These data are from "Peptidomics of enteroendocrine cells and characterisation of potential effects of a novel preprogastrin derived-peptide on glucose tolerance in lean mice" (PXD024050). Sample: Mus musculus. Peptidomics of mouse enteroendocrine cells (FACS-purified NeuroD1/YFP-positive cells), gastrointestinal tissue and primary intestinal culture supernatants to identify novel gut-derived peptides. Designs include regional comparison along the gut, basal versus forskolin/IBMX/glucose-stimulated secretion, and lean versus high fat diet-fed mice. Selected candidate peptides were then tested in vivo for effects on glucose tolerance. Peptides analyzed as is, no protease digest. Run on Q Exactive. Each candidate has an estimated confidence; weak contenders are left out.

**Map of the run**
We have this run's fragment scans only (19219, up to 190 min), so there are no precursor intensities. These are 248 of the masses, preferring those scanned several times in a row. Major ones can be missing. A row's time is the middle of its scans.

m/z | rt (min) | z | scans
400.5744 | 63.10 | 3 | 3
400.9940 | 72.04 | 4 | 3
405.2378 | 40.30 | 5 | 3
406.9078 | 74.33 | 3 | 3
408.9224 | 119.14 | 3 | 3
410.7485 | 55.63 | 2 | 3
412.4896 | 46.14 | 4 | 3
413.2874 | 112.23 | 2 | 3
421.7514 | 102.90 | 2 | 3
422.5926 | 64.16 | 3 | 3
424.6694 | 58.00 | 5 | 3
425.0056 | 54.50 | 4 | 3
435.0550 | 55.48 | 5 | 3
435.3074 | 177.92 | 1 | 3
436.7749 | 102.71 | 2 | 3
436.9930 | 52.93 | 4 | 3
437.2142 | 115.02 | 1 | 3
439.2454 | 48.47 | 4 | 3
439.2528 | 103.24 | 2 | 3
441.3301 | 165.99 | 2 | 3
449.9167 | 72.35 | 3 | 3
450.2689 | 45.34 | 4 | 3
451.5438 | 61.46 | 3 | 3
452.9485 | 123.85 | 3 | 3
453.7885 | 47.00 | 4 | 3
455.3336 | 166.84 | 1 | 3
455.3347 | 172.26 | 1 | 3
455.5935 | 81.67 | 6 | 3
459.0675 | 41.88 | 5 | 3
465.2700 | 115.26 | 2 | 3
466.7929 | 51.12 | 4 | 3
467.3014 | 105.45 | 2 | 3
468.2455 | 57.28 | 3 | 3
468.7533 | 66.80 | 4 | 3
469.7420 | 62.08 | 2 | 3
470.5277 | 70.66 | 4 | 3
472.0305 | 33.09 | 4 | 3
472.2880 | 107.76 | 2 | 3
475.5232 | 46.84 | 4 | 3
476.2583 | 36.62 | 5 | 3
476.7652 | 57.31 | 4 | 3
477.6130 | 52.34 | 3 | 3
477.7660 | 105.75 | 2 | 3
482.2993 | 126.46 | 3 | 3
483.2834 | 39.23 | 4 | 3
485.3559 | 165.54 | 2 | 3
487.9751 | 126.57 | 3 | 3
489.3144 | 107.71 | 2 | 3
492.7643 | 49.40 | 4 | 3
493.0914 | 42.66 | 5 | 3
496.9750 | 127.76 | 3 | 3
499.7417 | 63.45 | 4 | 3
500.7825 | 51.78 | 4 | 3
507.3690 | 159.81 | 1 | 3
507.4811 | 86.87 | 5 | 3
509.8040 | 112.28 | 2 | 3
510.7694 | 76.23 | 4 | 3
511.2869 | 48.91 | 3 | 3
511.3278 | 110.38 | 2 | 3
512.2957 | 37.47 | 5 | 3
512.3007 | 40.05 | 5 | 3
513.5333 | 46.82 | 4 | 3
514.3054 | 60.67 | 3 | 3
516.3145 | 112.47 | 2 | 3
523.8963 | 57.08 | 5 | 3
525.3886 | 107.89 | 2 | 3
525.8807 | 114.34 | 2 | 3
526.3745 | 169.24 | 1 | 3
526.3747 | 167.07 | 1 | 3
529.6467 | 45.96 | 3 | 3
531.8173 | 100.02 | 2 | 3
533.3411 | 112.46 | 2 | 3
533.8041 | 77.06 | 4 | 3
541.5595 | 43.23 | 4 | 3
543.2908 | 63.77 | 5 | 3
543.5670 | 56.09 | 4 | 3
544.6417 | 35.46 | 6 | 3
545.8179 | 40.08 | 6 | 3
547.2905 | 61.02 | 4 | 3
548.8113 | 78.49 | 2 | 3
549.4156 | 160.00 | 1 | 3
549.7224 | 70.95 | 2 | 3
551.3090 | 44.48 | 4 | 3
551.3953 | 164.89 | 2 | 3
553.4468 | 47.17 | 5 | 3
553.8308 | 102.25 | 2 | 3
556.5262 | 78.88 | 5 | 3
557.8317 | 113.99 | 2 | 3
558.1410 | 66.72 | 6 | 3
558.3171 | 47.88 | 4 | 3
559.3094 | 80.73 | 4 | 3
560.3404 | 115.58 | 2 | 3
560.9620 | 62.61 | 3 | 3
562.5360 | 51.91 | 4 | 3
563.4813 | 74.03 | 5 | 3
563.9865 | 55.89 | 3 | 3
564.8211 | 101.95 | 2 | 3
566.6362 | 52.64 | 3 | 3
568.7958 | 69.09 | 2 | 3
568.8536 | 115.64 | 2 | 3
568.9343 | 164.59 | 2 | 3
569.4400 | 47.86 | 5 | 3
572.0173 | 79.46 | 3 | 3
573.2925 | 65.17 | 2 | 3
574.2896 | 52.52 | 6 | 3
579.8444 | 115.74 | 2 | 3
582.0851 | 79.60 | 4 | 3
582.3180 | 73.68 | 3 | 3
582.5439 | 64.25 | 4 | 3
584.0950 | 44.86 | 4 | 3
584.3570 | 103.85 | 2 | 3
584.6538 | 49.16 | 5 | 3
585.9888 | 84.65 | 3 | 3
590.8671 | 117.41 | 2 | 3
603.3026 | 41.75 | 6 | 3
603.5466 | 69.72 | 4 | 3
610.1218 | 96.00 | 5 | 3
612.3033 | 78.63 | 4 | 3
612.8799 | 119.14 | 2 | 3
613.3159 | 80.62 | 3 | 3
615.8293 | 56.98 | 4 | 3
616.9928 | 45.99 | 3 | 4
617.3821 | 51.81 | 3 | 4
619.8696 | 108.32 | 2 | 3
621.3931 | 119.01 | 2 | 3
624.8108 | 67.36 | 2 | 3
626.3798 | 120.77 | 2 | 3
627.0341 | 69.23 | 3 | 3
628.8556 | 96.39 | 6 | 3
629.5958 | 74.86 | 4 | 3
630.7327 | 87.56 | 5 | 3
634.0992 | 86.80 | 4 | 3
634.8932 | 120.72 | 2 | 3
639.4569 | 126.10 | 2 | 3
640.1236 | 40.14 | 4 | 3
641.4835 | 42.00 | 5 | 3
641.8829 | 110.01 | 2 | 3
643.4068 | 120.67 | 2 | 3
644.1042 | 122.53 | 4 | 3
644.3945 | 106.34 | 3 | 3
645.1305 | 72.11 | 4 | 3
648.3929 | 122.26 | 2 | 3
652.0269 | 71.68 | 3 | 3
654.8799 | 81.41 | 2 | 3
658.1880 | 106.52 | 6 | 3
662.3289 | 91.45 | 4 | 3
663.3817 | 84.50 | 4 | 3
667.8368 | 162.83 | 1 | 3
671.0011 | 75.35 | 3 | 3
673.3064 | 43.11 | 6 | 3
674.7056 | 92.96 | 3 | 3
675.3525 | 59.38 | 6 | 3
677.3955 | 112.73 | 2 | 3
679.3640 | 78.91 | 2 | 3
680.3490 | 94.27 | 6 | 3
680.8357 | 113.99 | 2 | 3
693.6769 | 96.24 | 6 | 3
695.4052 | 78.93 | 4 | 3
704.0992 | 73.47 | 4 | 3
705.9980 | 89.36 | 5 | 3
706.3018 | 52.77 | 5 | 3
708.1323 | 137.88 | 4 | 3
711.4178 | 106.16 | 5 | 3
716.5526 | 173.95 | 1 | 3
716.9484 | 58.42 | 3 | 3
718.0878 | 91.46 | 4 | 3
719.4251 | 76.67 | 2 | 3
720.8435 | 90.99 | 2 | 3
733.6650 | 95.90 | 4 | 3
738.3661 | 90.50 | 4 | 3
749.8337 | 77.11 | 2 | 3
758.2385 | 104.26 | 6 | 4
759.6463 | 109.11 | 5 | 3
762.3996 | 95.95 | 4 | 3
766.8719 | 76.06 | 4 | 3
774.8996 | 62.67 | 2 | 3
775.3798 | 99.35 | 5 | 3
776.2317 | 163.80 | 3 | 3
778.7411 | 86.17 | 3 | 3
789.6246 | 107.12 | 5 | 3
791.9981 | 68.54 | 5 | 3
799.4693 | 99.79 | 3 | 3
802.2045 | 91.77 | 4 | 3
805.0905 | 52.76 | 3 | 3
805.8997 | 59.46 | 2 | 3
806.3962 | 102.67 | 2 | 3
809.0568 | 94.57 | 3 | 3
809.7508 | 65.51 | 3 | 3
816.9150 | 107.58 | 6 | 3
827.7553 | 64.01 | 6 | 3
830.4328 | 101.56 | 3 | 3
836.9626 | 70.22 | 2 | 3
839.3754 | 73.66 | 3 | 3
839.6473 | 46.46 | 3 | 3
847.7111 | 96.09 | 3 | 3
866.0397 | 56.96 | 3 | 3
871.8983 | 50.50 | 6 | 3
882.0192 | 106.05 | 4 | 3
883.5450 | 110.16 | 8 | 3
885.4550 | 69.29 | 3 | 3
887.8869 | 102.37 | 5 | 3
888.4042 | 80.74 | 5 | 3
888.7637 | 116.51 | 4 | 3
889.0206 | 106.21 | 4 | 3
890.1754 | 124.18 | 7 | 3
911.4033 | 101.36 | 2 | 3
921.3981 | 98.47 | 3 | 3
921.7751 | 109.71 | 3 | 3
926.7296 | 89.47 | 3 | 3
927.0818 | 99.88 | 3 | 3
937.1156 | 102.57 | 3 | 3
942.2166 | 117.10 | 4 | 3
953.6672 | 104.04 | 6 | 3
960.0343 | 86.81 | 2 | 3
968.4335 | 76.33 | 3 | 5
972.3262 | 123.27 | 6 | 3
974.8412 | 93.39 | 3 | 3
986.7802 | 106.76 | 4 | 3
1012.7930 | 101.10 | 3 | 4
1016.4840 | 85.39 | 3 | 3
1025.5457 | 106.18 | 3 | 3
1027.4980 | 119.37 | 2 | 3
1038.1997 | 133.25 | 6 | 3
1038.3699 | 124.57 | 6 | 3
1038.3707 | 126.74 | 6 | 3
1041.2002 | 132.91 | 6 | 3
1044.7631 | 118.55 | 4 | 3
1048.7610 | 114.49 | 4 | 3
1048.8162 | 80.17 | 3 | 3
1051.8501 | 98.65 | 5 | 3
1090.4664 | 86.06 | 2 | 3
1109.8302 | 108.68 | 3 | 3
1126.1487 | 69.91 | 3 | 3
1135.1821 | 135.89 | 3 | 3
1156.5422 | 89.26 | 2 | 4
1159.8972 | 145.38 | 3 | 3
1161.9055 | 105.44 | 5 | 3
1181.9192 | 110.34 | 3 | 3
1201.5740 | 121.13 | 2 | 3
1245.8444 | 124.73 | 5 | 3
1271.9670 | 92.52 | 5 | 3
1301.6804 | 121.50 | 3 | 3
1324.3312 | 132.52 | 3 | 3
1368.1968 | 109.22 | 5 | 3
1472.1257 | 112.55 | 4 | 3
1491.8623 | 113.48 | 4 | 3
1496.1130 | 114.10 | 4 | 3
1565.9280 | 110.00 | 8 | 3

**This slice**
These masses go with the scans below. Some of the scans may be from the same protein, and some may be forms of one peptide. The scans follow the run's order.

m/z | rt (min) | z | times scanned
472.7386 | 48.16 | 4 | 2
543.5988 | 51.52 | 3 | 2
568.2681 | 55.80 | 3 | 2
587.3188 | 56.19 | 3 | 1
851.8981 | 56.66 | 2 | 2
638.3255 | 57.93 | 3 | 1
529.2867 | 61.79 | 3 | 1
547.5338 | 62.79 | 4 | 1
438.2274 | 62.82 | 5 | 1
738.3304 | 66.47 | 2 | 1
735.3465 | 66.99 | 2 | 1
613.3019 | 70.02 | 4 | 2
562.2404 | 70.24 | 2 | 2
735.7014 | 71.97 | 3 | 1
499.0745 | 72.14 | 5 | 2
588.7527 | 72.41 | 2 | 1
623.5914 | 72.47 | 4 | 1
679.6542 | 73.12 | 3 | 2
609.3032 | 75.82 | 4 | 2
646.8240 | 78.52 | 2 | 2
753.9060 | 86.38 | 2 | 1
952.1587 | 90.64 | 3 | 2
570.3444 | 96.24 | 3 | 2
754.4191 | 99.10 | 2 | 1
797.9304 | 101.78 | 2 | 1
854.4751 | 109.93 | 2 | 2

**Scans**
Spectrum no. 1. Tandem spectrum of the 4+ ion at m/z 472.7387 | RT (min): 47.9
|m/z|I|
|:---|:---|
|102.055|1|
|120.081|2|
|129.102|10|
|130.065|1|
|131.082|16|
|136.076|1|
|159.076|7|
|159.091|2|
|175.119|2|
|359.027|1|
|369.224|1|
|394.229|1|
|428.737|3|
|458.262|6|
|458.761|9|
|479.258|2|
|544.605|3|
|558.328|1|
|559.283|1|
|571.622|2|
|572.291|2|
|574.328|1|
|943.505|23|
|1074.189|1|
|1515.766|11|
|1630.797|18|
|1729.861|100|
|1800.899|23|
Peaks accounted for: 175.119 is y1 +R; 369.224 is y3 +PP; 428.737 is y7²⁺; 479.258 is y8²⁺ +T; 1515.766 is y12; 1630.797 is y13 +D; 1729.861 is y14 +V; 1800.899 is y15 +A; 159.076 is b2 +SA; 131.082 is a2; 102.055 is imm E; 159.091 is imm W
Possible identities:
1. SAVDRSEWTETTRPPR (prob. 99%)

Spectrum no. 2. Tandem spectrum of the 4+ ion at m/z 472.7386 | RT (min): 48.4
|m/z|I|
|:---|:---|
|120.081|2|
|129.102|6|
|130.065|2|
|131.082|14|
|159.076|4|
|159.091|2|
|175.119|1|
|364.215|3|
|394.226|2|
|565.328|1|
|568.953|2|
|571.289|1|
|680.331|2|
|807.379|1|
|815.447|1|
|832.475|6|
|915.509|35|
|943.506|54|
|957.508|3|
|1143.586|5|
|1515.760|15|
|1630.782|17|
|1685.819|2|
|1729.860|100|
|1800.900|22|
The same precursor as scan 1. Shared peaks include scan 1's b2, y1, y12, y13, y14 and y15.
Peaks accounted for: 175.119 is y1 +R; 364.215 is y6²⁺; 957.508 is y8 +TE; 1143.586 is y9 +W; 680.331 is y11²⁺ +SE; 1515.760 is y12 +R; 1630.782 is y13 +D; 1729.860 is y14 +V; 1800.900 is y15 +A; 159.076 is b2 +SA; 807.379 is y13-NH3²⁺; 131.082 is a2; 159.091 is imm W
Possible identities:
1. SAVDRSEWTETTRPPR (prob. 99%)

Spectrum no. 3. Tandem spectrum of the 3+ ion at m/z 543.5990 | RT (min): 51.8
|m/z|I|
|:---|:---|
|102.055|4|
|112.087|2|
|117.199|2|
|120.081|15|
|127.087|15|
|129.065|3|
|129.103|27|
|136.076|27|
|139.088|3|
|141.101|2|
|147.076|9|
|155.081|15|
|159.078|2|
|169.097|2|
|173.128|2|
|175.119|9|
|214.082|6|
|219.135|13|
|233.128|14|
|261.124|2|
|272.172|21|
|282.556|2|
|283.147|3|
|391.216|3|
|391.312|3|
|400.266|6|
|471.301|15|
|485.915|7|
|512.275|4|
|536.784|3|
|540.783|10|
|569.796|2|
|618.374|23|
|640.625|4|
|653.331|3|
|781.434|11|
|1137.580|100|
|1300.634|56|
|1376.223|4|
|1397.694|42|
Peaks accounted for: 175.119 is y1 +R; 272.172 is y2 +P; 400.266 is y3 +K; 471.301 is y4 +A; 618.374 is y5 +F; 781.434 is y6 +Y; 391.216 is y6²⁺; 512.275 is y9²⁺ +GGQ; 540.783 is y10²⁺ +G; 1137.580 is y11 +G; 1300.634 is y12 +Y; 1397.694 is y13 +P; 214.082 is b3-H2O; 147.076 is a2; 127.087 is internal GP-CO; 155.081 is internal GP; 233.128 is internal PY-CO; 261.124 is internal PY; 112.087 is imm R-NH3; 120.081 is imm F; 136.076 is imm Y
Possible identities:
1. SSGPYGGGGQYFAKPR (prob. 99%)

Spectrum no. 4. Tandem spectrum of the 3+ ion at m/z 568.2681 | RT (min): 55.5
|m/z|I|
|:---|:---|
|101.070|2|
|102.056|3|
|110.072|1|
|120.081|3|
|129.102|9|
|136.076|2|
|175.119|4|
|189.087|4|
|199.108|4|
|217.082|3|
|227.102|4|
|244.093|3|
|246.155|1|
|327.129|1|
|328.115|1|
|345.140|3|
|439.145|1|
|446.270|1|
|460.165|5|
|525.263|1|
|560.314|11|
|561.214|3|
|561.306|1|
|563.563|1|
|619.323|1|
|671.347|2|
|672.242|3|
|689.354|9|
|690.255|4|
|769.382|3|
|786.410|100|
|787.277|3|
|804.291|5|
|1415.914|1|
Peaks accounted for: 175.119 is y1 +R; 246.155 is y2 +A; 446.270 is y4 +SL; 560.314 is y5 +N; 689.354 is y6 +E; 786.410 is y7 +P; 217.082 is b2 +SE; 345.140 is b3 +Q; 460.165 is b4 +D; 561.214 is b5 +T; 690.255 is b6 +E; 804.291 is b7 +N; 671.347 is y6-H2O; 769.382 is y7-NH3; 327.129 is b3-H2O; 328.115 is b3-NH3; 672.242 is b6-H2O; 787.277 is b7-NH3; 189.087 is a2; 199.108 is internal PE-CO; 227.102 is internal PE; 244.093 is internal QD; 101.070 is imm Q; 102.056 is imm E
Possible identities:
1. SEQDTENIPENSLAR (prob. 99%)

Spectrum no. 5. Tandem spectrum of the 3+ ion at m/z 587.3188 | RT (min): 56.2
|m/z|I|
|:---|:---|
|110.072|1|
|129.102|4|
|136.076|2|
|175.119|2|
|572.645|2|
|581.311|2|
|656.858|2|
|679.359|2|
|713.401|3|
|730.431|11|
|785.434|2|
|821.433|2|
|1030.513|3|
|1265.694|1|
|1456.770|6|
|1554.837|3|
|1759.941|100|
Peaks accounted for: 175.119 is y1 +R; 730.431 is y6; 1030.513 is b9; 713.401 is y6-NH3; 656.858 is y11-NH3²⁺; 1554.837 is y13-NH3; 821.433 is y14-NH3²⁺; 581.311 is prec-H2O³⁺; 1759.941 is prec
Possible identities:
1. TSELSRLQDSARLQR (prob. 60%)

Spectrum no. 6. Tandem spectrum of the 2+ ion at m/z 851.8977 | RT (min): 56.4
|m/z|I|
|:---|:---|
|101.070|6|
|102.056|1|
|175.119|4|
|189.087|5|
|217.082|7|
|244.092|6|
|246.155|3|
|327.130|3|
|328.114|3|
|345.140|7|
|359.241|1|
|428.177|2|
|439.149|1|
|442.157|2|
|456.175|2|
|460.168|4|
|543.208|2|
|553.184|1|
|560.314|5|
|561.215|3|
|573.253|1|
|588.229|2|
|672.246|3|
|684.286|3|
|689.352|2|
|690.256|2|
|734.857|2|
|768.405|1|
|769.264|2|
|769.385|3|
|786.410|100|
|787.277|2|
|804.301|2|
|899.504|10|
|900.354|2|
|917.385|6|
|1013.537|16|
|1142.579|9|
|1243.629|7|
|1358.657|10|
The same neutral mass as scan 4, at another charge. Shared peaks include that scan's b5, b6, b7, y1, y2, y5, y6 and y7.
Peaks accounted for: 175.119 is y1 +R; 246.155 is y2 +A; 359.241 is y3 +L; 560.314 is y5 +NS; 689.352 is y6 +E; 786.410 is y7 +P; 899.504 is y8 +I; 1013.537 is y9 +N; 1142.579 is y10 +E; 1243.629 is y11 +T; 1358.657 is y12 +D; 217.082 is b2 +SE; 345.140 is b3 +Q; 460.168 is b4 +D; 561.215 is b5 +T; 690.256 is b6 +E; 804.301 is b7 +N; 917.385 is b8 +I; 768.405 is y7-H2O; 769.385 is y7-NH3; 734.857 is y13-H2O²⁺; 327.130 is b3-H2O; 328.114 is b3-NH3; 442.157 is b4-H2O; 543.208 is b5-H2O; 672.246 is b6-H2O; 787.277 is b7-NH3; 900.354 is b8-NH3; 189.087 is a2; 244.092 is internal QD; 428.177 is internal PENS; 101.070 is imm Q; 102.056 is imm E
Possible identities:
1. SEQDTENIPENSLAR (prob. 99%)

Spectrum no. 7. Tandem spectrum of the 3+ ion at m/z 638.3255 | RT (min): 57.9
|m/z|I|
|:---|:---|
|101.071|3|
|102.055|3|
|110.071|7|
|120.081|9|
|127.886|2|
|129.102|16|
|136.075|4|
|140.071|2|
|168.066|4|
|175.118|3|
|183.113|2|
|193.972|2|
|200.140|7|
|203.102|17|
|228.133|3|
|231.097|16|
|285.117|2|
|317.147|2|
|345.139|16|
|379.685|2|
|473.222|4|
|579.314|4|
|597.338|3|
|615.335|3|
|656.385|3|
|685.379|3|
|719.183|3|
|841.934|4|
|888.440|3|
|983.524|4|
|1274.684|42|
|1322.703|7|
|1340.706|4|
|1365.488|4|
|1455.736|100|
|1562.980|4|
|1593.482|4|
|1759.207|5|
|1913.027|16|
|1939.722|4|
Peaks accounted for: 473.222 is y4; 1455.736 is y13; 841.934 is y15²⁺ +NI; 231.097 is b2 +TE; 345.139 is b3 +N; 203.102 is a2; 317.147 is a3; 200.140 is internal NI-CO; 228.133 is internal NI; 102.055 is imm E
Possible identities:
1. TENIPENSLARSKPLED (prob. 90%)

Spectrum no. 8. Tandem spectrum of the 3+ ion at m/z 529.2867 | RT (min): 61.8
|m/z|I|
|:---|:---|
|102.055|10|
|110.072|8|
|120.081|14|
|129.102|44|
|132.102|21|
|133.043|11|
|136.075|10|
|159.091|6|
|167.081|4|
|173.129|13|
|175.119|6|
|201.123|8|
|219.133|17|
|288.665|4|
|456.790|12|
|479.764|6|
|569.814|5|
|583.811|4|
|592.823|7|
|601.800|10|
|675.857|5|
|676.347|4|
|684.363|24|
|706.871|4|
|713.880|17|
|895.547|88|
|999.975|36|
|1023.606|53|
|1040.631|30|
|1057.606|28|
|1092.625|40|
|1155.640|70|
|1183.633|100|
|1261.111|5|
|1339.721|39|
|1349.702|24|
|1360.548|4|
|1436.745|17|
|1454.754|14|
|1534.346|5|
Peaks accounted for: 132.102 is y1 +L; 219.133 is y2 +S; 895.547 is b8; 1023.606 is b9 +Q; 1183.633 is b10 +C[Carbamidomethyl]; 684.363 is b12²⁺ +PS; 1454.754 is b13 +S; 201.123 is y2-H2O; 706.871 is y13-NH3²⁺; 583.811 is b10-NH3²⁺; 1349.702 is b12-H2O; 675.857 is b12-NH3²⁺; 1436.745 is b13-H2O; 1155.640 is a10; 133.043 is imm C(cam)
Possible identities:
1. RAVLRIADQC[Carbamidomethyl]PSSL (prob. 90%)

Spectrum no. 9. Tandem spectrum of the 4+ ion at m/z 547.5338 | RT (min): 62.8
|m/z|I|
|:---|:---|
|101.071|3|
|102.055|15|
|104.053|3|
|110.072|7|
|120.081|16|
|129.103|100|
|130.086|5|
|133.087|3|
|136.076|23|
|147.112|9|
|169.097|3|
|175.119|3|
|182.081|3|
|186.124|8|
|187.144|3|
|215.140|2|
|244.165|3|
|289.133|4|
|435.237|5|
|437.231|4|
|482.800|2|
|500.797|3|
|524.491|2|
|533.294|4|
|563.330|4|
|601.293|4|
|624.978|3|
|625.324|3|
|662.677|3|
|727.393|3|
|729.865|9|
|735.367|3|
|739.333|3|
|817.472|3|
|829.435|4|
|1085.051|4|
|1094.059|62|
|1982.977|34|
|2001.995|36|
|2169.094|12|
Peaks accounted for: 147.112 is y1 +K; 435.237 is y3 +C[Carbamidomethyl]K; 563.330 is y4 +K; 437.231 is y6²⁺ +YF; 729.865 is y11²⁺; 829.435 is y13²⁺ +AK; 624.978 is y15³⁺ +SQ; 2001.995 is y16 +E; 186.124 is b2 +GK; 601.293 is b6; 129.103 is y1-H2O; 130.086 is y1-NH3; 169.097 is b2-NH3; 1094.059 is prec²⁺; 101.071 is imm Q; 102.055 is imm E; 120.081 is imm F; 136.076 is imm Y
Possible identities:
1. GKESQAKDVIEEYFKC[Carbamidomethyl]KK (prob. 99%)

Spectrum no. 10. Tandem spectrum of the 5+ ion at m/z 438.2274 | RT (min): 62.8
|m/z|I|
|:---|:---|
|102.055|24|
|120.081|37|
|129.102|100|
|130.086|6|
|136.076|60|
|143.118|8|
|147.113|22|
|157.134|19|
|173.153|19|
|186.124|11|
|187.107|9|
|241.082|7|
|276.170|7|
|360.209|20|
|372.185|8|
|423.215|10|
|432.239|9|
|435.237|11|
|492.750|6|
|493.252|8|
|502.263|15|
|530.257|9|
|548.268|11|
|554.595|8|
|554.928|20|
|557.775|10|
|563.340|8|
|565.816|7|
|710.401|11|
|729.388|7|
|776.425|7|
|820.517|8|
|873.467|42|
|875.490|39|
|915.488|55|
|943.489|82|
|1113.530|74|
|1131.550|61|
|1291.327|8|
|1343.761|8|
The same neutral mass as scan 9, in a different charge state and at about the same time. The peaks in common include scan 9's b2, y1, y3 and y4.
Peaks accounted for: 147.113 is y1 +K; 435.237 is y3 +C[Carbamidomethyl]K; 563.340 is y4 +K; 710.401 is y5 +F; 873.467 is y6 +Y; 1131.550 is y8 +EE; 186.124 is b2 +GK; 530.257 is b5 +ESQ; 729.388 is b7 +AK; 943.489 is b9 +DV; 129.102 is y1-H2O; 130.086 is y1-NH3; 492.750 is y7-H2O²⁺; 1113.530 is y8-H2O; 502.263 is a5; 915.488 is a9; 276.170 is internal FK; 102.055 is imm E; 120.081 is imm F; 136.076 is imm Y
Possible identities:
1. GKESQAKDVIEEYFKC[Carbamidomethyl]KK (prob. 99%)

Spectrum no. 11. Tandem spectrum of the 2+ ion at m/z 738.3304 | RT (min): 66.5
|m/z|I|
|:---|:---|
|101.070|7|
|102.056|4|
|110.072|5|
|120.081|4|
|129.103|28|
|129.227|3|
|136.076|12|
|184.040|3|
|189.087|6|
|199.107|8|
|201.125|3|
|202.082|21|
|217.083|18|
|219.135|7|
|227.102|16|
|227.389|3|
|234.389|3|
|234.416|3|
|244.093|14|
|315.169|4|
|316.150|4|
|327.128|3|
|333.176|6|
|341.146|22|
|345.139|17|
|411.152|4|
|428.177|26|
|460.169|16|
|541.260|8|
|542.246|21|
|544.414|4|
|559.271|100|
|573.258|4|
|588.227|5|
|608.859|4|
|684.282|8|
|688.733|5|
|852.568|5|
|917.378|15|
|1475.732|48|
Compared with scan 6, the neutral mass is about 227.13 Da lighter. The peaks in common include that scan's b2, b3, b4 and b8. Shifted by that mass: that scan's y5 to 333.176 (y3 here), y7 to 559.271 (y5 here).
Peaks accounted for: 219.135 is y2 +SL; 333.176 is y3 +N; 559.271 is y5 +PE; 217.083 is b2 +SE; 345.139 is b3 +Q; 460.169 is b4 +D; 917.378 is b8; 201.125 is y2-H2O; 315.169 is y3-H2O; 316.150 is y3-NH3; 541.260 is y5-H2O; 542.246 is y5-NH3; 327.128 is b3-H2O; 189.087 is a2; 199.107 is internal PE-CO; 202.082 is internal NS; 227.102 is internal PE; 244.093 is internal QD; 341.146 is internal PEN; 428.177 is internal PENS; 101.070 is imm Q; 102.056 is imm E
Possible identities:
1. SEQDTENIPENSL (prob. 99%)

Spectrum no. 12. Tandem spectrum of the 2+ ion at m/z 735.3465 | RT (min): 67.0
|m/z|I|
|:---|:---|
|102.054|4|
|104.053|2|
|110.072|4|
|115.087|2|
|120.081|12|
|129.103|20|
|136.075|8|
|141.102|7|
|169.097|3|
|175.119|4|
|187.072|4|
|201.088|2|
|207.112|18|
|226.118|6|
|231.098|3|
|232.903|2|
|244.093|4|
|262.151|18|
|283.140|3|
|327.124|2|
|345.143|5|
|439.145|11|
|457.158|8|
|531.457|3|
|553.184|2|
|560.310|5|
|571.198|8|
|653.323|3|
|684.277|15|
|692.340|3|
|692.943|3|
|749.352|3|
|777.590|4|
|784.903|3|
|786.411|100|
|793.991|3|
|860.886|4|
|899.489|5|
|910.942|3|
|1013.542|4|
Relative to scan 6, this peptide measures about 233.10 Da lighter. Shared peaks include that scan's y1, y5, y7, y8 and y9. Shifted by that mass: that scan's b6 to 457.158 (b4 here), b7 to 571.198 (b5 here), b8 to 684.277 (b6 here).
Peaks accounted for: 175.119 is y1 +R; 560.310 is y5; 786.411 is y7 +PE; 899.489 is y8 +I; 1013.542 is y9 +N; 457.158 is b4; 571.198 is b5 +N; 684.277 is b6 +I; 439.145 is b4-H2O; 553.184 is b5-H2O; 231.098 is internal TE; 244.093 is internal EN; 345.143 is internal TEN; 102.054 is imm E
Possible identities:
1. [Gln->pyro-Glu]-QDTENIPENSLAR (prob. 90%)

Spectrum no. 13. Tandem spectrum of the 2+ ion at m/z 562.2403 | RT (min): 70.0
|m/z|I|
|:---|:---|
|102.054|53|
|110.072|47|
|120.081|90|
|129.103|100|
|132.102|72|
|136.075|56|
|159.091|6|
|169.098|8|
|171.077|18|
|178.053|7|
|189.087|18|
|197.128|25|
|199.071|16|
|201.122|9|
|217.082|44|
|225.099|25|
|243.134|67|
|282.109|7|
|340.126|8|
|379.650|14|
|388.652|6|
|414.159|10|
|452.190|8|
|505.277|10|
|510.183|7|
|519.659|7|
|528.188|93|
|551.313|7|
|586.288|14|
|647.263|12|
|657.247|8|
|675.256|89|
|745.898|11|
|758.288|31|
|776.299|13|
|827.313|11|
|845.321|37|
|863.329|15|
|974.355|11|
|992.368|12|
Peaks accounted for: 132.102 is y1 +L; 225.099 is b2 +HS; 340.126 is b3 +D; 528.188 is b5 +GM; 675.256 is b6 +F; 776.299 is b7 +T; 388.652 is b7²⁺; 863.329 is b8 +S; 992.368 is b9 +E; 243.134 is y2-H2O; 510.183 is b5-H2O; 657.247 is b6-H2O; 758.288 is b7-H2O; 379.650 is b7-H2O²⁺; 845.321 is b8-H2O; 974.355 is b9-H2O; 647.263 is a6; 171.077 is internal TS-H2O; 189.087 is internal TS; 199.071 is internal SE-H2O; 217.082 is internal SE; 102.054 is imm E; 110.072 is imm H; 120.081 is imm F
Possible identities:
1. HSDGMFTSEL (prob. 98%)

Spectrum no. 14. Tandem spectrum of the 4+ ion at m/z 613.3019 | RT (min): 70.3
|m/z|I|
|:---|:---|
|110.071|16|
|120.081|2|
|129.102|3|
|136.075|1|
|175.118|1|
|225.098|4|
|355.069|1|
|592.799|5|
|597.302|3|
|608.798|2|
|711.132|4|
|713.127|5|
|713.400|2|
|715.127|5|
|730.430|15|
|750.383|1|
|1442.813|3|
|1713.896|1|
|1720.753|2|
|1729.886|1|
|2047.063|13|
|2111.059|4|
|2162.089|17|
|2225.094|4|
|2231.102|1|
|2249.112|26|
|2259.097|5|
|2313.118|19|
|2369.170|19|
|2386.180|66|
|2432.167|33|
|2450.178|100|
Peaks accounted for: 175.118 is y1 +R; 730.430 is y6; 1442.813 is y12; 2111.059 is y18; 2313.118 is y20 +SD; 225.098 is b2 +HS; 1720.753 is b15; 713.400 is y6-NH3; 2047.063 is y18-CH4SO; 2162.089 is y19-CH4SO; 2249.112 is y20-CH4SO; 597.302 is prec-CH4SO⁴⁺; 608.798 is prec-H2O⁴⁺; 2450.178 is prec; 110.071 is imm H; 120.081 is imm F
Possible identities:
1. HSDGM[Oxidation]FTSELSRLQDSARLQR (prob. 90%)

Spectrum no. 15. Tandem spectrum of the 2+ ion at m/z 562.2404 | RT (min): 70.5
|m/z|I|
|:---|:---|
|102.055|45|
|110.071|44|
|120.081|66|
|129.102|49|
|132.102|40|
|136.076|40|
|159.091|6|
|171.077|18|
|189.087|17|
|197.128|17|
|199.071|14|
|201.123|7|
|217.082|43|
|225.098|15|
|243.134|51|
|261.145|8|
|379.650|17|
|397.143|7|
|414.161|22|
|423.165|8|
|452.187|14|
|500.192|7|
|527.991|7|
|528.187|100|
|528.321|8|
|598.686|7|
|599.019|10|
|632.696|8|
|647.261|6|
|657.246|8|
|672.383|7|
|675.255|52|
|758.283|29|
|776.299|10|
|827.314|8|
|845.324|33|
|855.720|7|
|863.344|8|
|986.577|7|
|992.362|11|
Same precursor as scan 13. Recurring here: scan 13's b2, b5, b6, b7, b8 and y1.
Peaks accounted for: 132.102 is y1 +L; 261.145 is y2 +E; 225.098 is b2 +HS; 397.143 is b4 +DG; 528.187 is b5 +M; 675.255 is b6 +F; 776.299 is b7 +T; 863.344 is b8 +S; 243.134 is y2-H2O; 657.246 is b6-H2O; 758.283 is b7-H2O; 379.650 is b7-H2O²⁺; 845.324 is b8-H2O; 423.165 is b8-H2O²⁺; 500.192 is a5; 647.261 is a6; 171.077 is internal TS-H2O; 189.087 is internal TS; 199.071 is internal SE-H2O; 217.082 is internal SE; 102.055 is imm E; 110.071 is imm H; 120.081 is imm F
Possible identities:
1. HSDGMFTSEL (prob. 99%)

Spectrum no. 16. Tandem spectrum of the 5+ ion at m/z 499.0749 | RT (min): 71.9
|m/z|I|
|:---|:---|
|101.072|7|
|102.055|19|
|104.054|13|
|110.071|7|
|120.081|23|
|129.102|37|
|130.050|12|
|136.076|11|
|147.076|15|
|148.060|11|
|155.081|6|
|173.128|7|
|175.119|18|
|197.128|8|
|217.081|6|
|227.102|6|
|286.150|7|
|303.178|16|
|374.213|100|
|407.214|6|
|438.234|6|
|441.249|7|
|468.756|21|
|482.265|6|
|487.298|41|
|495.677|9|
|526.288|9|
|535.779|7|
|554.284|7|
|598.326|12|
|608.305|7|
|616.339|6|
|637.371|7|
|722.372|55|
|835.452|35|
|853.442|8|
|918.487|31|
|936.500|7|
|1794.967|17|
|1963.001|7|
Peaks accounted for: 175.119 is y1 +R; 303.178 is y2 +Q; 374.213 is y3 +A; 487.298 is y4 +I; 616.339 is y5 +E; 407.214 is b3 +[Acetyl]-AHR; 554.284 is b4 +F; 722.372 is b6 +PA; 835.452 is b7 +L; 936.500 is b8 +T; 468.756 is b8²⁺; 286.150 is y2-NH3; 598.326 is y5-H2O; 918.487 is b8-H2O; 526.288 is a4; 217.081 is internal SE; 227.102 is internal PE; 101.072 is imm Q; 102.055 is imm E; 110.071 is imm H; 120.081 is imm F
Possible identities:
1. [Acetyl]-AHRFPALTPEQKKELSEIAQR (prob. 99%)

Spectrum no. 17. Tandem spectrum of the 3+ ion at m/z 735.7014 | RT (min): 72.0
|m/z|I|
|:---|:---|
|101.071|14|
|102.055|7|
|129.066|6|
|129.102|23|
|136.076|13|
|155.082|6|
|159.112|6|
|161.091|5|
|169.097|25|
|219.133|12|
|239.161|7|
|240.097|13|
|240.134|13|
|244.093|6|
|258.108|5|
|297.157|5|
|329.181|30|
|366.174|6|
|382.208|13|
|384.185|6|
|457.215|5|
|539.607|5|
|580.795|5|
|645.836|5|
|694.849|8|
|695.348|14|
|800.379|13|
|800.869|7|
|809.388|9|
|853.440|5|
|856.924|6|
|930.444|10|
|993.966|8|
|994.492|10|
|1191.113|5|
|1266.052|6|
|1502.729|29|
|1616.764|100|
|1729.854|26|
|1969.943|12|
Peaks accounted for: 219.133 is y2 +IS; 244.093 is b2 +NE; 580.795 is b10²⁺; 694.849 is b12²⁺ +ID; 1502.729 is b13 +N; 1616.764 is b14 +N; 1729.854 is b15 +I; 993.966 is b17²⁺ +EQ; 329.181 is y3-H2O; 800.379 is y7-NH3; 856.924 is b15-NH3²⁺; 1969.943 is b17-NH3; 240.097 is internal EQ-H2O; 258.108 is internal EQ; 101.071 is imm Q; 102.055 is imm E
Possible identities:
1. NEKSKELTTEIDNNIEQIS (prob. 90%)

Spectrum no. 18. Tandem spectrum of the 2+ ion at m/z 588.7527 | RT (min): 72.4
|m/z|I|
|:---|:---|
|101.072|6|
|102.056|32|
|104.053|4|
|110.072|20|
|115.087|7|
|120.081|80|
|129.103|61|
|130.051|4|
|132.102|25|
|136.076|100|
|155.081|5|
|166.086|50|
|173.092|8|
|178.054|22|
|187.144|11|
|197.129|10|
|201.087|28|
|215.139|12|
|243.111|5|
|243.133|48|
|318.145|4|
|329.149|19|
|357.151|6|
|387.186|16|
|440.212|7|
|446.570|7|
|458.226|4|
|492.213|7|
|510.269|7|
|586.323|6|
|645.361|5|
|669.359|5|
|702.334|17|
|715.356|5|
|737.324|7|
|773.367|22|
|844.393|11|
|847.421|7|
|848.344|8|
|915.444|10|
Peaks accounted for: 166.086 is y1 +F; 329.149 is b4; 492.213 is b5 +Y; 848.344 is b10; 243.111 is internal GGQ; 318.145 is internal GPY; 101.072 is imm Q; 120.081 is imm F; 136.076 is imm Y
Possible identities:
1. SSGPYGGGGQYF (prob. 75%)

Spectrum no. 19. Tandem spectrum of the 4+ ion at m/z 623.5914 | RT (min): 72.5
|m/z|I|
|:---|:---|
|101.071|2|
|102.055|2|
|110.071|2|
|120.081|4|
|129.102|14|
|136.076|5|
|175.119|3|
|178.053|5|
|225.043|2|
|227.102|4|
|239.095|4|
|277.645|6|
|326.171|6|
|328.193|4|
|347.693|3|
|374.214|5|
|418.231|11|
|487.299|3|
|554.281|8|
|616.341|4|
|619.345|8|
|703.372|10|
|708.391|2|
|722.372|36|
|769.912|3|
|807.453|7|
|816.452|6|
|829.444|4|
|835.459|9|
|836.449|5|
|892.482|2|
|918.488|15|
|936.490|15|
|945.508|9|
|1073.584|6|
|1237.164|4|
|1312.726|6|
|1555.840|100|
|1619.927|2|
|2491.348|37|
The same neutral mass as scan 16, in a different charge state. The peaks in common include scan 16's b4, b6, b7, y1, y3, y4 and y5.
Peaks accounted for: 175.119 is y1 +R; 374.214 is y3 +AQ; 487.299 is y4 +I; 616.341 is y5 +E; 703.372 is y6 +S; 816.452 is y7 +L; 945.508 is y8 +E; 1073.584 is y9 +K; 1555.840 is y13; 554.281 is b4; 277.645 is b4²⁺; 326.171 is b5²⁺ +P; 722.372 is b6 +A; 835.459 is b7 +L; 418.231 is b7²⁺; 1312.726 is y11-NH3; 769.912 is y13-NH3²⁺; 918.488 is b8-H2O; 829.444 is b14-H2O²⁺; 2491.348 is prec; 227.102 is internal PE; 101.071 is imm Q; 102.055 is imm E; 110.071 is imm H; 120.081 is imm F
Possible identities:
1. [Acetyl]-AHRFPALTPEQKKELSEIAQR (prob. 99%)

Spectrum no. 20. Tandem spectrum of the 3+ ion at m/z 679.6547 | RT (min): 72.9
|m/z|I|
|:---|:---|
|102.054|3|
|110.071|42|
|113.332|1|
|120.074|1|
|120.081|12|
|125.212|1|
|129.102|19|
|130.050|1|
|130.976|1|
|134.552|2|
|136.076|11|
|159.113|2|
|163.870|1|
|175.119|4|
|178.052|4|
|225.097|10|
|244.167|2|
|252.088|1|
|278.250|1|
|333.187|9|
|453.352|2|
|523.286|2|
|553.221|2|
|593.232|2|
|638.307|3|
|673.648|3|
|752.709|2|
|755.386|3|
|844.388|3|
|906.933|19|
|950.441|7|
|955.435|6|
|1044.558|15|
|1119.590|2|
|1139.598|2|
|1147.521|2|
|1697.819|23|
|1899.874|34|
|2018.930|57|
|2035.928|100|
Relative to scan 14, this peptide measures about 413.24 Da lighter. The peaks in common include that scan's b2 and y1. Shifted by that mass: that scan's y18 to 1697.819 (y15 here), y20 to 1899.874 (y17 here).
Peaks accounted for: 175.119 is y1 +R; 333.187 is y3 +SA; 523.286 is y9²⁺; 755.386 is y13²⁺; 1697.819 is y15 +GM; 906.933 is y16²⁺ +D; 1899.874 is y17 +S; 950.441 is y17²⁺; 225.097 is b2 +HS; 673.648 is prec-H2O³⁺; 102.054 is imm E; 110.071 is imm H; 120.081 is imm F
Possible identities:
1. HSDGMFTSELSRLQDSAR (prob. 90%)

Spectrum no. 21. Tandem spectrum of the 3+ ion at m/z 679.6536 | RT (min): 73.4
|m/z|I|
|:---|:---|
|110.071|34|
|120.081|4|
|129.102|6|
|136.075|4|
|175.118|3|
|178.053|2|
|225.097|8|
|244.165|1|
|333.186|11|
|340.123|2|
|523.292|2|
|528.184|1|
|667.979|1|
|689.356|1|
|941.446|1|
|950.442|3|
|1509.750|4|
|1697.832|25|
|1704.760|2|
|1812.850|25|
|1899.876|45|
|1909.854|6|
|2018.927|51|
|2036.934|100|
The same precursor as scan 20. The peaks in common include scan 20's b2, y1, y3, y9²⁺, y15, y17 and y17²⁺.
Peaks accounted for: 175.118 is y1 +R; 333.186 is y3 +SA; 689.356 is y6 +LQD; 523.292 is y9²⁺ +LSR; 1509.750 is y13; 1697.832 is y15 +GM; 1812.850 is y16 +D; 1899.876 is y17 +S; 950.442 is y17²⁺; 225.097 is b2 +HS; 340.123 is b3 +D; 528.184 is b5 +GM; 1704.760 is b15; 941.446 is y17-H2O²⁺; 2036.934 is prec; 110.071 is imm H; 120.081 is imm F
Possible identities:
1. HSDGMFTSELSRLQDSAR (prob. 90%)

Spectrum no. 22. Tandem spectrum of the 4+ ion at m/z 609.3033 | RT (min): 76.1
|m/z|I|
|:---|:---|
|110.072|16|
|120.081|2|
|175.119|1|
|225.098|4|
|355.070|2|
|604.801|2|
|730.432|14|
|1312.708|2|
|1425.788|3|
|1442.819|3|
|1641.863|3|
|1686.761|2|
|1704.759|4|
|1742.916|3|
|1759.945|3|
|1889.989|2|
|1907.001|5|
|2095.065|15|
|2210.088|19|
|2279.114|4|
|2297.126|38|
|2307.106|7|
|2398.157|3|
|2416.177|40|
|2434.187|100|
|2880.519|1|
Relative to scan 14, the neutral mass is about 15.99 Da lighter. Recurring here: scan 14's b2, y1, y6 and y12. Moved by the same mass: that scan's b15 to 1704.759, y18 to 2095.065, y20 to 2297.126.
Peaks accounted for: 175.119 is y1 +R; 730.432 is y6; 1442.819 is y12; 1759.945 is y15 +TSE; 1907.001 is y16 +F; 2095.065 is y18 +GM; 2210.088 is y19 +D; 2297.126 is y20 +S; 225.098 is b2 +HS; 1704.759 is b15; 1312.708 is y11-NH3; 1425.788 is y12-NH3; 1641.863 is y14-NH3; 1742.916 is y15-NH3; 1889.989 is y16-NH3; 2279.114 is y20-H2O; 1686.761 is b15-H2O; 604.801 is prec-H2O⁴⁺; 2434.187 is prec; 110.072 is imm H; 120.081 is imm F
Possible identities:
1. HSDGMFTSELSRLQDSARLQR (prob. 90%)

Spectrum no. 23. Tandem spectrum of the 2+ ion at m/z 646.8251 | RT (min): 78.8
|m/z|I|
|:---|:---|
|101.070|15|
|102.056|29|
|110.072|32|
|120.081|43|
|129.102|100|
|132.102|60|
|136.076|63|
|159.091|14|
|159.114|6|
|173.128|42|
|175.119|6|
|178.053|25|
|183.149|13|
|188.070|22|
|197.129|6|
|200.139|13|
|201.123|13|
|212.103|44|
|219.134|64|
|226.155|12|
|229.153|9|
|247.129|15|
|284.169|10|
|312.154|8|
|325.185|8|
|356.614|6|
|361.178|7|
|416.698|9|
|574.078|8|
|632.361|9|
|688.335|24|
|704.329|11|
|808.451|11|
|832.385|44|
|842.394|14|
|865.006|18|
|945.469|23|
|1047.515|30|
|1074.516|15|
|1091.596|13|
Peaks accounted for: 132.102 is y1 +L; 219.134 is y2 +S; 200.139 is b2 +KA; 704.329 is b6; 832.385 is b7 +Q; 416.698 is b7²⁺; 945.469 is b8 +I; 1074.516 is b9 +E; 201.123 is y2-H2O; 101.070 is imm Q; 102.056 is imm E
Possible identities:
1. KADLEM[Oxidation]QIESL (prob. 95%)

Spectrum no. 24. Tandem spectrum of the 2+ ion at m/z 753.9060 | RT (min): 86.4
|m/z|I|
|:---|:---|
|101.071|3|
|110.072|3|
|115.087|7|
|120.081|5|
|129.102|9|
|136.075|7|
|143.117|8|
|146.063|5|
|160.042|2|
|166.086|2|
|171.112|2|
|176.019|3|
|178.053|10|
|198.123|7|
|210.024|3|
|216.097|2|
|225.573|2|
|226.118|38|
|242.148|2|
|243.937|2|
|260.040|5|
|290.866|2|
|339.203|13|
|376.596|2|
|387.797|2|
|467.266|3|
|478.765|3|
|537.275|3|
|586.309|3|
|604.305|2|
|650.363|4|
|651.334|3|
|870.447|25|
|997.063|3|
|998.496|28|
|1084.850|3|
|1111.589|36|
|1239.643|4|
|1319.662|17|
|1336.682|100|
Peaks accounted for: 166.086 is y1 +F; 537.275 is y4 +RSQ; 650.363 is y5 +L; 870.447 is y7 +GY; 998.496 is y8 +Q; 1111.589 is y9 +L; 1239.643 is y10 +Q; 1336.682 is y11 +P; 171.112 is b2 +AV; 1319.662 is y11-NH3; 143.117 is a2; 198.123 is internal PQ-CO; 216.097 is internal SQ; 226.118 is internal PQ; 242.148 is internal QL; 339.203 is internal PQL; 101.071 is imm Q; 120.081 is imm F; 136.075 is imm Y
Possible identities:
1. AVPQLQGYLRSQF (prob. 99%)

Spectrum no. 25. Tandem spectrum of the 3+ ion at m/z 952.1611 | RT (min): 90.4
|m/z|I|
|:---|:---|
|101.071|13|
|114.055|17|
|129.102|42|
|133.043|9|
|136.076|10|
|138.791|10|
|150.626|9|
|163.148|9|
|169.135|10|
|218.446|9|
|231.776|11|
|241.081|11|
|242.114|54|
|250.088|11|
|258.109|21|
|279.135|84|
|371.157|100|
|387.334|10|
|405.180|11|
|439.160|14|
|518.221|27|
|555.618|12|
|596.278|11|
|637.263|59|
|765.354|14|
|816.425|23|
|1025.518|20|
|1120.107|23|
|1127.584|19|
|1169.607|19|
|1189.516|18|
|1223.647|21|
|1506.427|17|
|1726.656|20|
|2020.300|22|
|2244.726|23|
Peaks accounted for: 279.135 is y2 +PY; 439.160 is y3 +C[Carbamidomethyl]; 637.263 is y5 +PT; 765.354 is y6 +K; 1025.518 is y8 +FI; 1223.647 is y10 +VV; 114.055 is b1 +[Acetyl]-A; 242.114 is b2 +Q; 371.157 is b3 +E; 518.221 is b4 +F; 816.425 is b14²⁺; 258.109 is internal QE; 405.180 is internal QEF; 101.071 is imm Q; 133.043 is imm C(cam); 136.076 is imm Y
Possible identities:
1. [Acetyl]-AQEFVNC[Carbamidomethyl]KIQSGKVVVFIKPTC[Carbamidomethyl]PY (prob. 90%)

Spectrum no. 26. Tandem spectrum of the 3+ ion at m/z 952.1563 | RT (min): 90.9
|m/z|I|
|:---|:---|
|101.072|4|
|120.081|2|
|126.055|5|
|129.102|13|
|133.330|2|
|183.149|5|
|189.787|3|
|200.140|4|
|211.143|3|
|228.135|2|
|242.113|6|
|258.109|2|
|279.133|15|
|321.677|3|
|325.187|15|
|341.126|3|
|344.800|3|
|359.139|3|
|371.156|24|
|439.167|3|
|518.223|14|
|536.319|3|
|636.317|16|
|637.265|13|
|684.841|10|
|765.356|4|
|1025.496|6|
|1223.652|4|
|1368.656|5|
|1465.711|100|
The same precursor as scan 25. The peaks in common include that scan's b2, b3, b4, y2, y3, y5, y6 and y10.
Peaks accounted for: 279.133 is y2 +PY; 439.167 is y3 +C[Carbamidomethyl]; 637.265 is y5 +PT; 765.356 is y6 +K; 1223.652 is y10; 242.113 is b2 +[Acetyl]-AQ; 371.156 is b3 +E; 518.223 is b4 +F; 341.126 is internal PTC[Carbamidomethyl]-H2O; 359.139 is internal PTC[Carbamidomethyl]; 101.072 is imm Q; 120.081 is imm F
Possible identities:
1. [Acetyl]-AQEFVNC[Carbamidomethyl]KIQSGKVVVFIKPTC[Carbamidomethyl]PY (prob. 90%)

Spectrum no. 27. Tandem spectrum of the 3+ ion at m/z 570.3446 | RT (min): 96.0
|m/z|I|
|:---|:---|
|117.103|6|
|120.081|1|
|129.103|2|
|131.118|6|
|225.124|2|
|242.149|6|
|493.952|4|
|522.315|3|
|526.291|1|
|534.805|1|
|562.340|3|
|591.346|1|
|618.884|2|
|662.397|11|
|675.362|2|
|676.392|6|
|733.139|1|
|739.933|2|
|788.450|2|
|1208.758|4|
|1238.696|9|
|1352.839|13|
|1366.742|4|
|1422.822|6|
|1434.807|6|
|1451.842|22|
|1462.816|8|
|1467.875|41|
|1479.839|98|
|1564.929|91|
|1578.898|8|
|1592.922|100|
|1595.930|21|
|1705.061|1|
Peaks accounted for: 117.103 is y1 +V-[Amidated]; 1352.839 is y12; 1467.875 is y13 +D; 1595.930 is y14 +Q; 242.149 is b2 +LQ; 534.805 is b9²⁺; 591.346 is b10²⁺ +L; 1422.822 is b12 +LQ; 1479.839 is b13 +G; 1592.922 is b14 +L; 1578.898 is y14-NH3; 225.124 is b2-NH3; 526.291 is b9-NH3²⁺; 1462.816 is b13-NH3; 788.450 is b14-NH3²⁺; 1451.842 is a13; 1564.929 is a14
Possible identities:
1. LQDSARLQRLLQGLV-[Amidated] (prob. 99%)

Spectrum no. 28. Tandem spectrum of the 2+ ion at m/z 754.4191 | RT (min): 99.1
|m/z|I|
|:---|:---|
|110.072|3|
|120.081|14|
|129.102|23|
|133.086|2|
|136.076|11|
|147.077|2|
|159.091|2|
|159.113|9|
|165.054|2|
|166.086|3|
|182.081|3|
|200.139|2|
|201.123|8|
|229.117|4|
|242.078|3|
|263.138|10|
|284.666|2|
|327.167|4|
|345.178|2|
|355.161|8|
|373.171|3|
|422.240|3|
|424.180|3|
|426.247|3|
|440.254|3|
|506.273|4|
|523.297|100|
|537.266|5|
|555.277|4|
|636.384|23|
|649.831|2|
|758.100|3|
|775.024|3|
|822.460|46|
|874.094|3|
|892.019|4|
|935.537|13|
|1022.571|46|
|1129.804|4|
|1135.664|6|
Peaks accounted for: 426.247 is y4; 523.297 is y5 +P; 636.384 is y6 +L; 822.460 is y7 +W; 935.537 is y8 +L; 1022.571 is y9 +S; 1135.664 is y10 +L; 229.117 is b2 +LD; 373.171 is b4 +GS; 506.273 is y5-NH3; 355.161 is b4-H2O; 555.277 is b6-H2O; 201.123 is a2; 345.178 is a4; 159.091 is imm W
Possible identities:
1. LDGSLSLWLPPGPR (prob. 99%)

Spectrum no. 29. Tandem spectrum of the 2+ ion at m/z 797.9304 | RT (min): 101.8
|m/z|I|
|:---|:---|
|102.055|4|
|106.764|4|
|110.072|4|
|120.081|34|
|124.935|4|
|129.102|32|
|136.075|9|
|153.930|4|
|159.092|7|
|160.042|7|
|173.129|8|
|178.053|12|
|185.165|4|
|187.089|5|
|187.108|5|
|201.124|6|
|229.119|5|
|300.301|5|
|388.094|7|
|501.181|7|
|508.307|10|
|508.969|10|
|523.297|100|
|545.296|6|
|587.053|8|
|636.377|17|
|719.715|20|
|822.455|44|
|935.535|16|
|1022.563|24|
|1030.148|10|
Compared with scan 28, the neutral mass is about 87.02 Da heavier. Recurring here: that scan's y5, y6, y7, y8 and y9.
Peaks accounted for: 523.297 is y5; 636.377 is y6 +L; 822.455 is y7 +W; 935.535 is y8 +L; 1022.563 is y9 +S; 201.124 is b2 +SL; 173.129 is a2; 229.119 is internal LD; 159.092 is imm W
Possible identities:
1. SLDGSLSLWLPPGPR (prob. 90%)

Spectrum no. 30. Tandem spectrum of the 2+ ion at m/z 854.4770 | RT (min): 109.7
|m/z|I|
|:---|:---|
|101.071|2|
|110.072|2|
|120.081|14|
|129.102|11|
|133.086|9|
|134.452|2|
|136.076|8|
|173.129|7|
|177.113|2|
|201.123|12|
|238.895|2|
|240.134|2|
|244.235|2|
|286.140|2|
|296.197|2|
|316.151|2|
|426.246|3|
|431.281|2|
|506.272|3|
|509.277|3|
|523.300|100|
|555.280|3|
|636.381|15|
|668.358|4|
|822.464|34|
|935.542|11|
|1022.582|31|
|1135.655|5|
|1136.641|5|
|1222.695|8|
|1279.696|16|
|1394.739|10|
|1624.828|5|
Relative to scan 29, this peptide measures about 113.09 Da heavier. The peaks in common include scan 29's y5, y6, y7, y8 and y9.
Peaks accounted for: 426.246 is y4; 523.300 is y5 +P; 636.381 is y6 +L; 822.464 is y7 +W; 935.542 is y8 +L; 1022.582 is y9 +S; 1135.655 is y10 +L; 1222.695 is y11 +S; 1279.696 is y12 +G; 1394.739 is y13 +D; 201.123 is b2 +LS; 506.272 is y5-NH3; 296.197 is b3-H2O; 555.280 is b6-H2O; 668.358 is b7-H2O; 173.129 is a2; 286.140 is internal LDG; 316.151 is internal SLD
Possible identities:
1. LSLDGSLSLWLPPGPR (prob. 99%)

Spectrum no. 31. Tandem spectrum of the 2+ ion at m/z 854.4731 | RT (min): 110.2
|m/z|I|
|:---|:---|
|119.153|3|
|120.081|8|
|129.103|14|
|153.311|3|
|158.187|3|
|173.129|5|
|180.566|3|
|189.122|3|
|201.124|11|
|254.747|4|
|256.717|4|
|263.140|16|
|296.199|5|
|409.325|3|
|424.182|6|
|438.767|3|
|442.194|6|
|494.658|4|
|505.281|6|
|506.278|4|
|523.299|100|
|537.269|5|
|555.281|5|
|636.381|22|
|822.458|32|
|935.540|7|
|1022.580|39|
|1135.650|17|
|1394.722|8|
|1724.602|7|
The same precursor as scan 30. The peaks in common include scan 30's b2, y5, y6, y7, y8, y9, y10 and y13.
Peaks accounted for: 523.299 is y5; 636.381 is y6 +L; 822.458 is y7 +W; 935.540 is y8 +L; 1022.580 is y9 +S; 1135.650 is y10 +L; 1394.722 is y13 +DGS; 201.124 is b2 +LS; 506.278 is y5-NH3; 296.199 is b3-H2O; 555.281 is b6-H2O; 173.129 is a2
Possible identities:
1. LSLDGSLSLWLPPGPR (prob. 99%)

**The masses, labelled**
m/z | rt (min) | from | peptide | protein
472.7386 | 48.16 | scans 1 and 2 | SAVDRSEWTETTRPPR | Sct
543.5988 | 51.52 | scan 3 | SSGPYGGGGQYFAKPR | Hnrnpa1
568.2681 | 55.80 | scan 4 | SEQDTENIPENSLAR | Sct
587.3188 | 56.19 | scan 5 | TSELSRLQDSARLQR (uncertain) | Sct, if the peptide is right
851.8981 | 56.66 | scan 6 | SEQDTENIPENSLAR | Sct
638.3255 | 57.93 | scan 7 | TENIPENSLARSKPLED | Sct
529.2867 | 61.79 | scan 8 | RAVLRIADQC[Carbamidomethyl]PSSL | Aldob
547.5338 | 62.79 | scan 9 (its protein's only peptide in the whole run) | GKESQAKDVIEEYFKC[Carbamidomethyl]KK | Rps12 (rests on one peptide)
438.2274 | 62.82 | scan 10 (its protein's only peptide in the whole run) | GKESQAKDVIEEYFKC[Carbamidomethyl]KK | Rps12 (rests on one peptide)
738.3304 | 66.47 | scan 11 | SEQDTENIPENSL | Sct
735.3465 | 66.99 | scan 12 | [Gln->pyro-Glu]-QDTENIPENSLAR | Sct
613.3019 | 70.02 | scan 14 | HSDGM[Oxidation]FTSELSRLQDSARLQR | Sct
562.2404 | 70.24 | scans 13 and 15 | HSDGMFTSEL | Sct
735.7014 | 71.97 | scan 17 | NEKSKELTTEIDNNIEQIS | KRT10 of Homo sapiens (or a close relative), a contaminant
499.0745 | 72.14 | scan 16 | [Acetyl]-AHRFPALTPEQKKELSEIAQR | Aldob
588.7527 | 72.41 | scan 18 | SSGPYGGGGQYF (uncertain) | Hnrnpa1, if the peptide is right
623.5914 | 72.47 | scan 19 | [Acetyl]-AHRFPALTPEQKKELSEIAQR | Aldob
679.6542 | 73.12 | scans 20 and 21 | HSDGMFTSELSRLQDSAR | Sct
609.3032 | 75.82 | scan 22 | HSDGMFTSELSRLQDSARLQR | Sct
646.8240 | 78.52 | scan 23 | KADLEM[Oxidation]QIESL | KRT10 of Homo sapiens (or a close relative), a contaminant
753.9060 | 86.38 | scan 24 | AVPQLQGYLRSQF | Rpl6
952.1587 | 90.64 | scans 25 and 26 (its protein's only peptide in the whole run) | [Acetyl]-AQEFVNC[Carbamidomethyl]KIQSGKVVVFIKPTC[Carbamidomethyl]PY | Glrx (rests on one peptide)
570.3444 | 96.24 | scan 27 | LQDSARLQRLLQGLV-[Amidated] | Sct
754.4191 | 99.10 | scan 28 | LDGSLSLWLPPGPR | Sct
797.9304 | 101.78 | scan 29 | SLDGSLSLWLPPGPR | Sct
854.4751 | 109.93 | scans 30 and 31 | LSLDGSLSLWLPPGPR | Sct

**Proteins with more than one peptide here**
- Scans 1, 2, 4, 6, 7, 11, 12, 13, 14, 15, 20, 21, 22, 27, 28, 29, 30 and 31: 12 peptides of Secretin (Sct, Q08535). These scans cover residues 32-58, 62-82 and 102-133 of its 133 residues. Scan 5 may belong here too.
- Scans 8, 16 and 19: 2 peptides of Fructose-bisphosphate aldolase B (Aldob, Q91Y97). These scans cover residues 2-22 and 149-162 of its 364 residues.
- Scans 17 and 23: 2 peptides of Keratin, type I cytoskeletal 10 (KRT10, P13645, Homo sapiens), a common contaminant. These scans cover residues 266-276 and 341-359 of its 584 residues.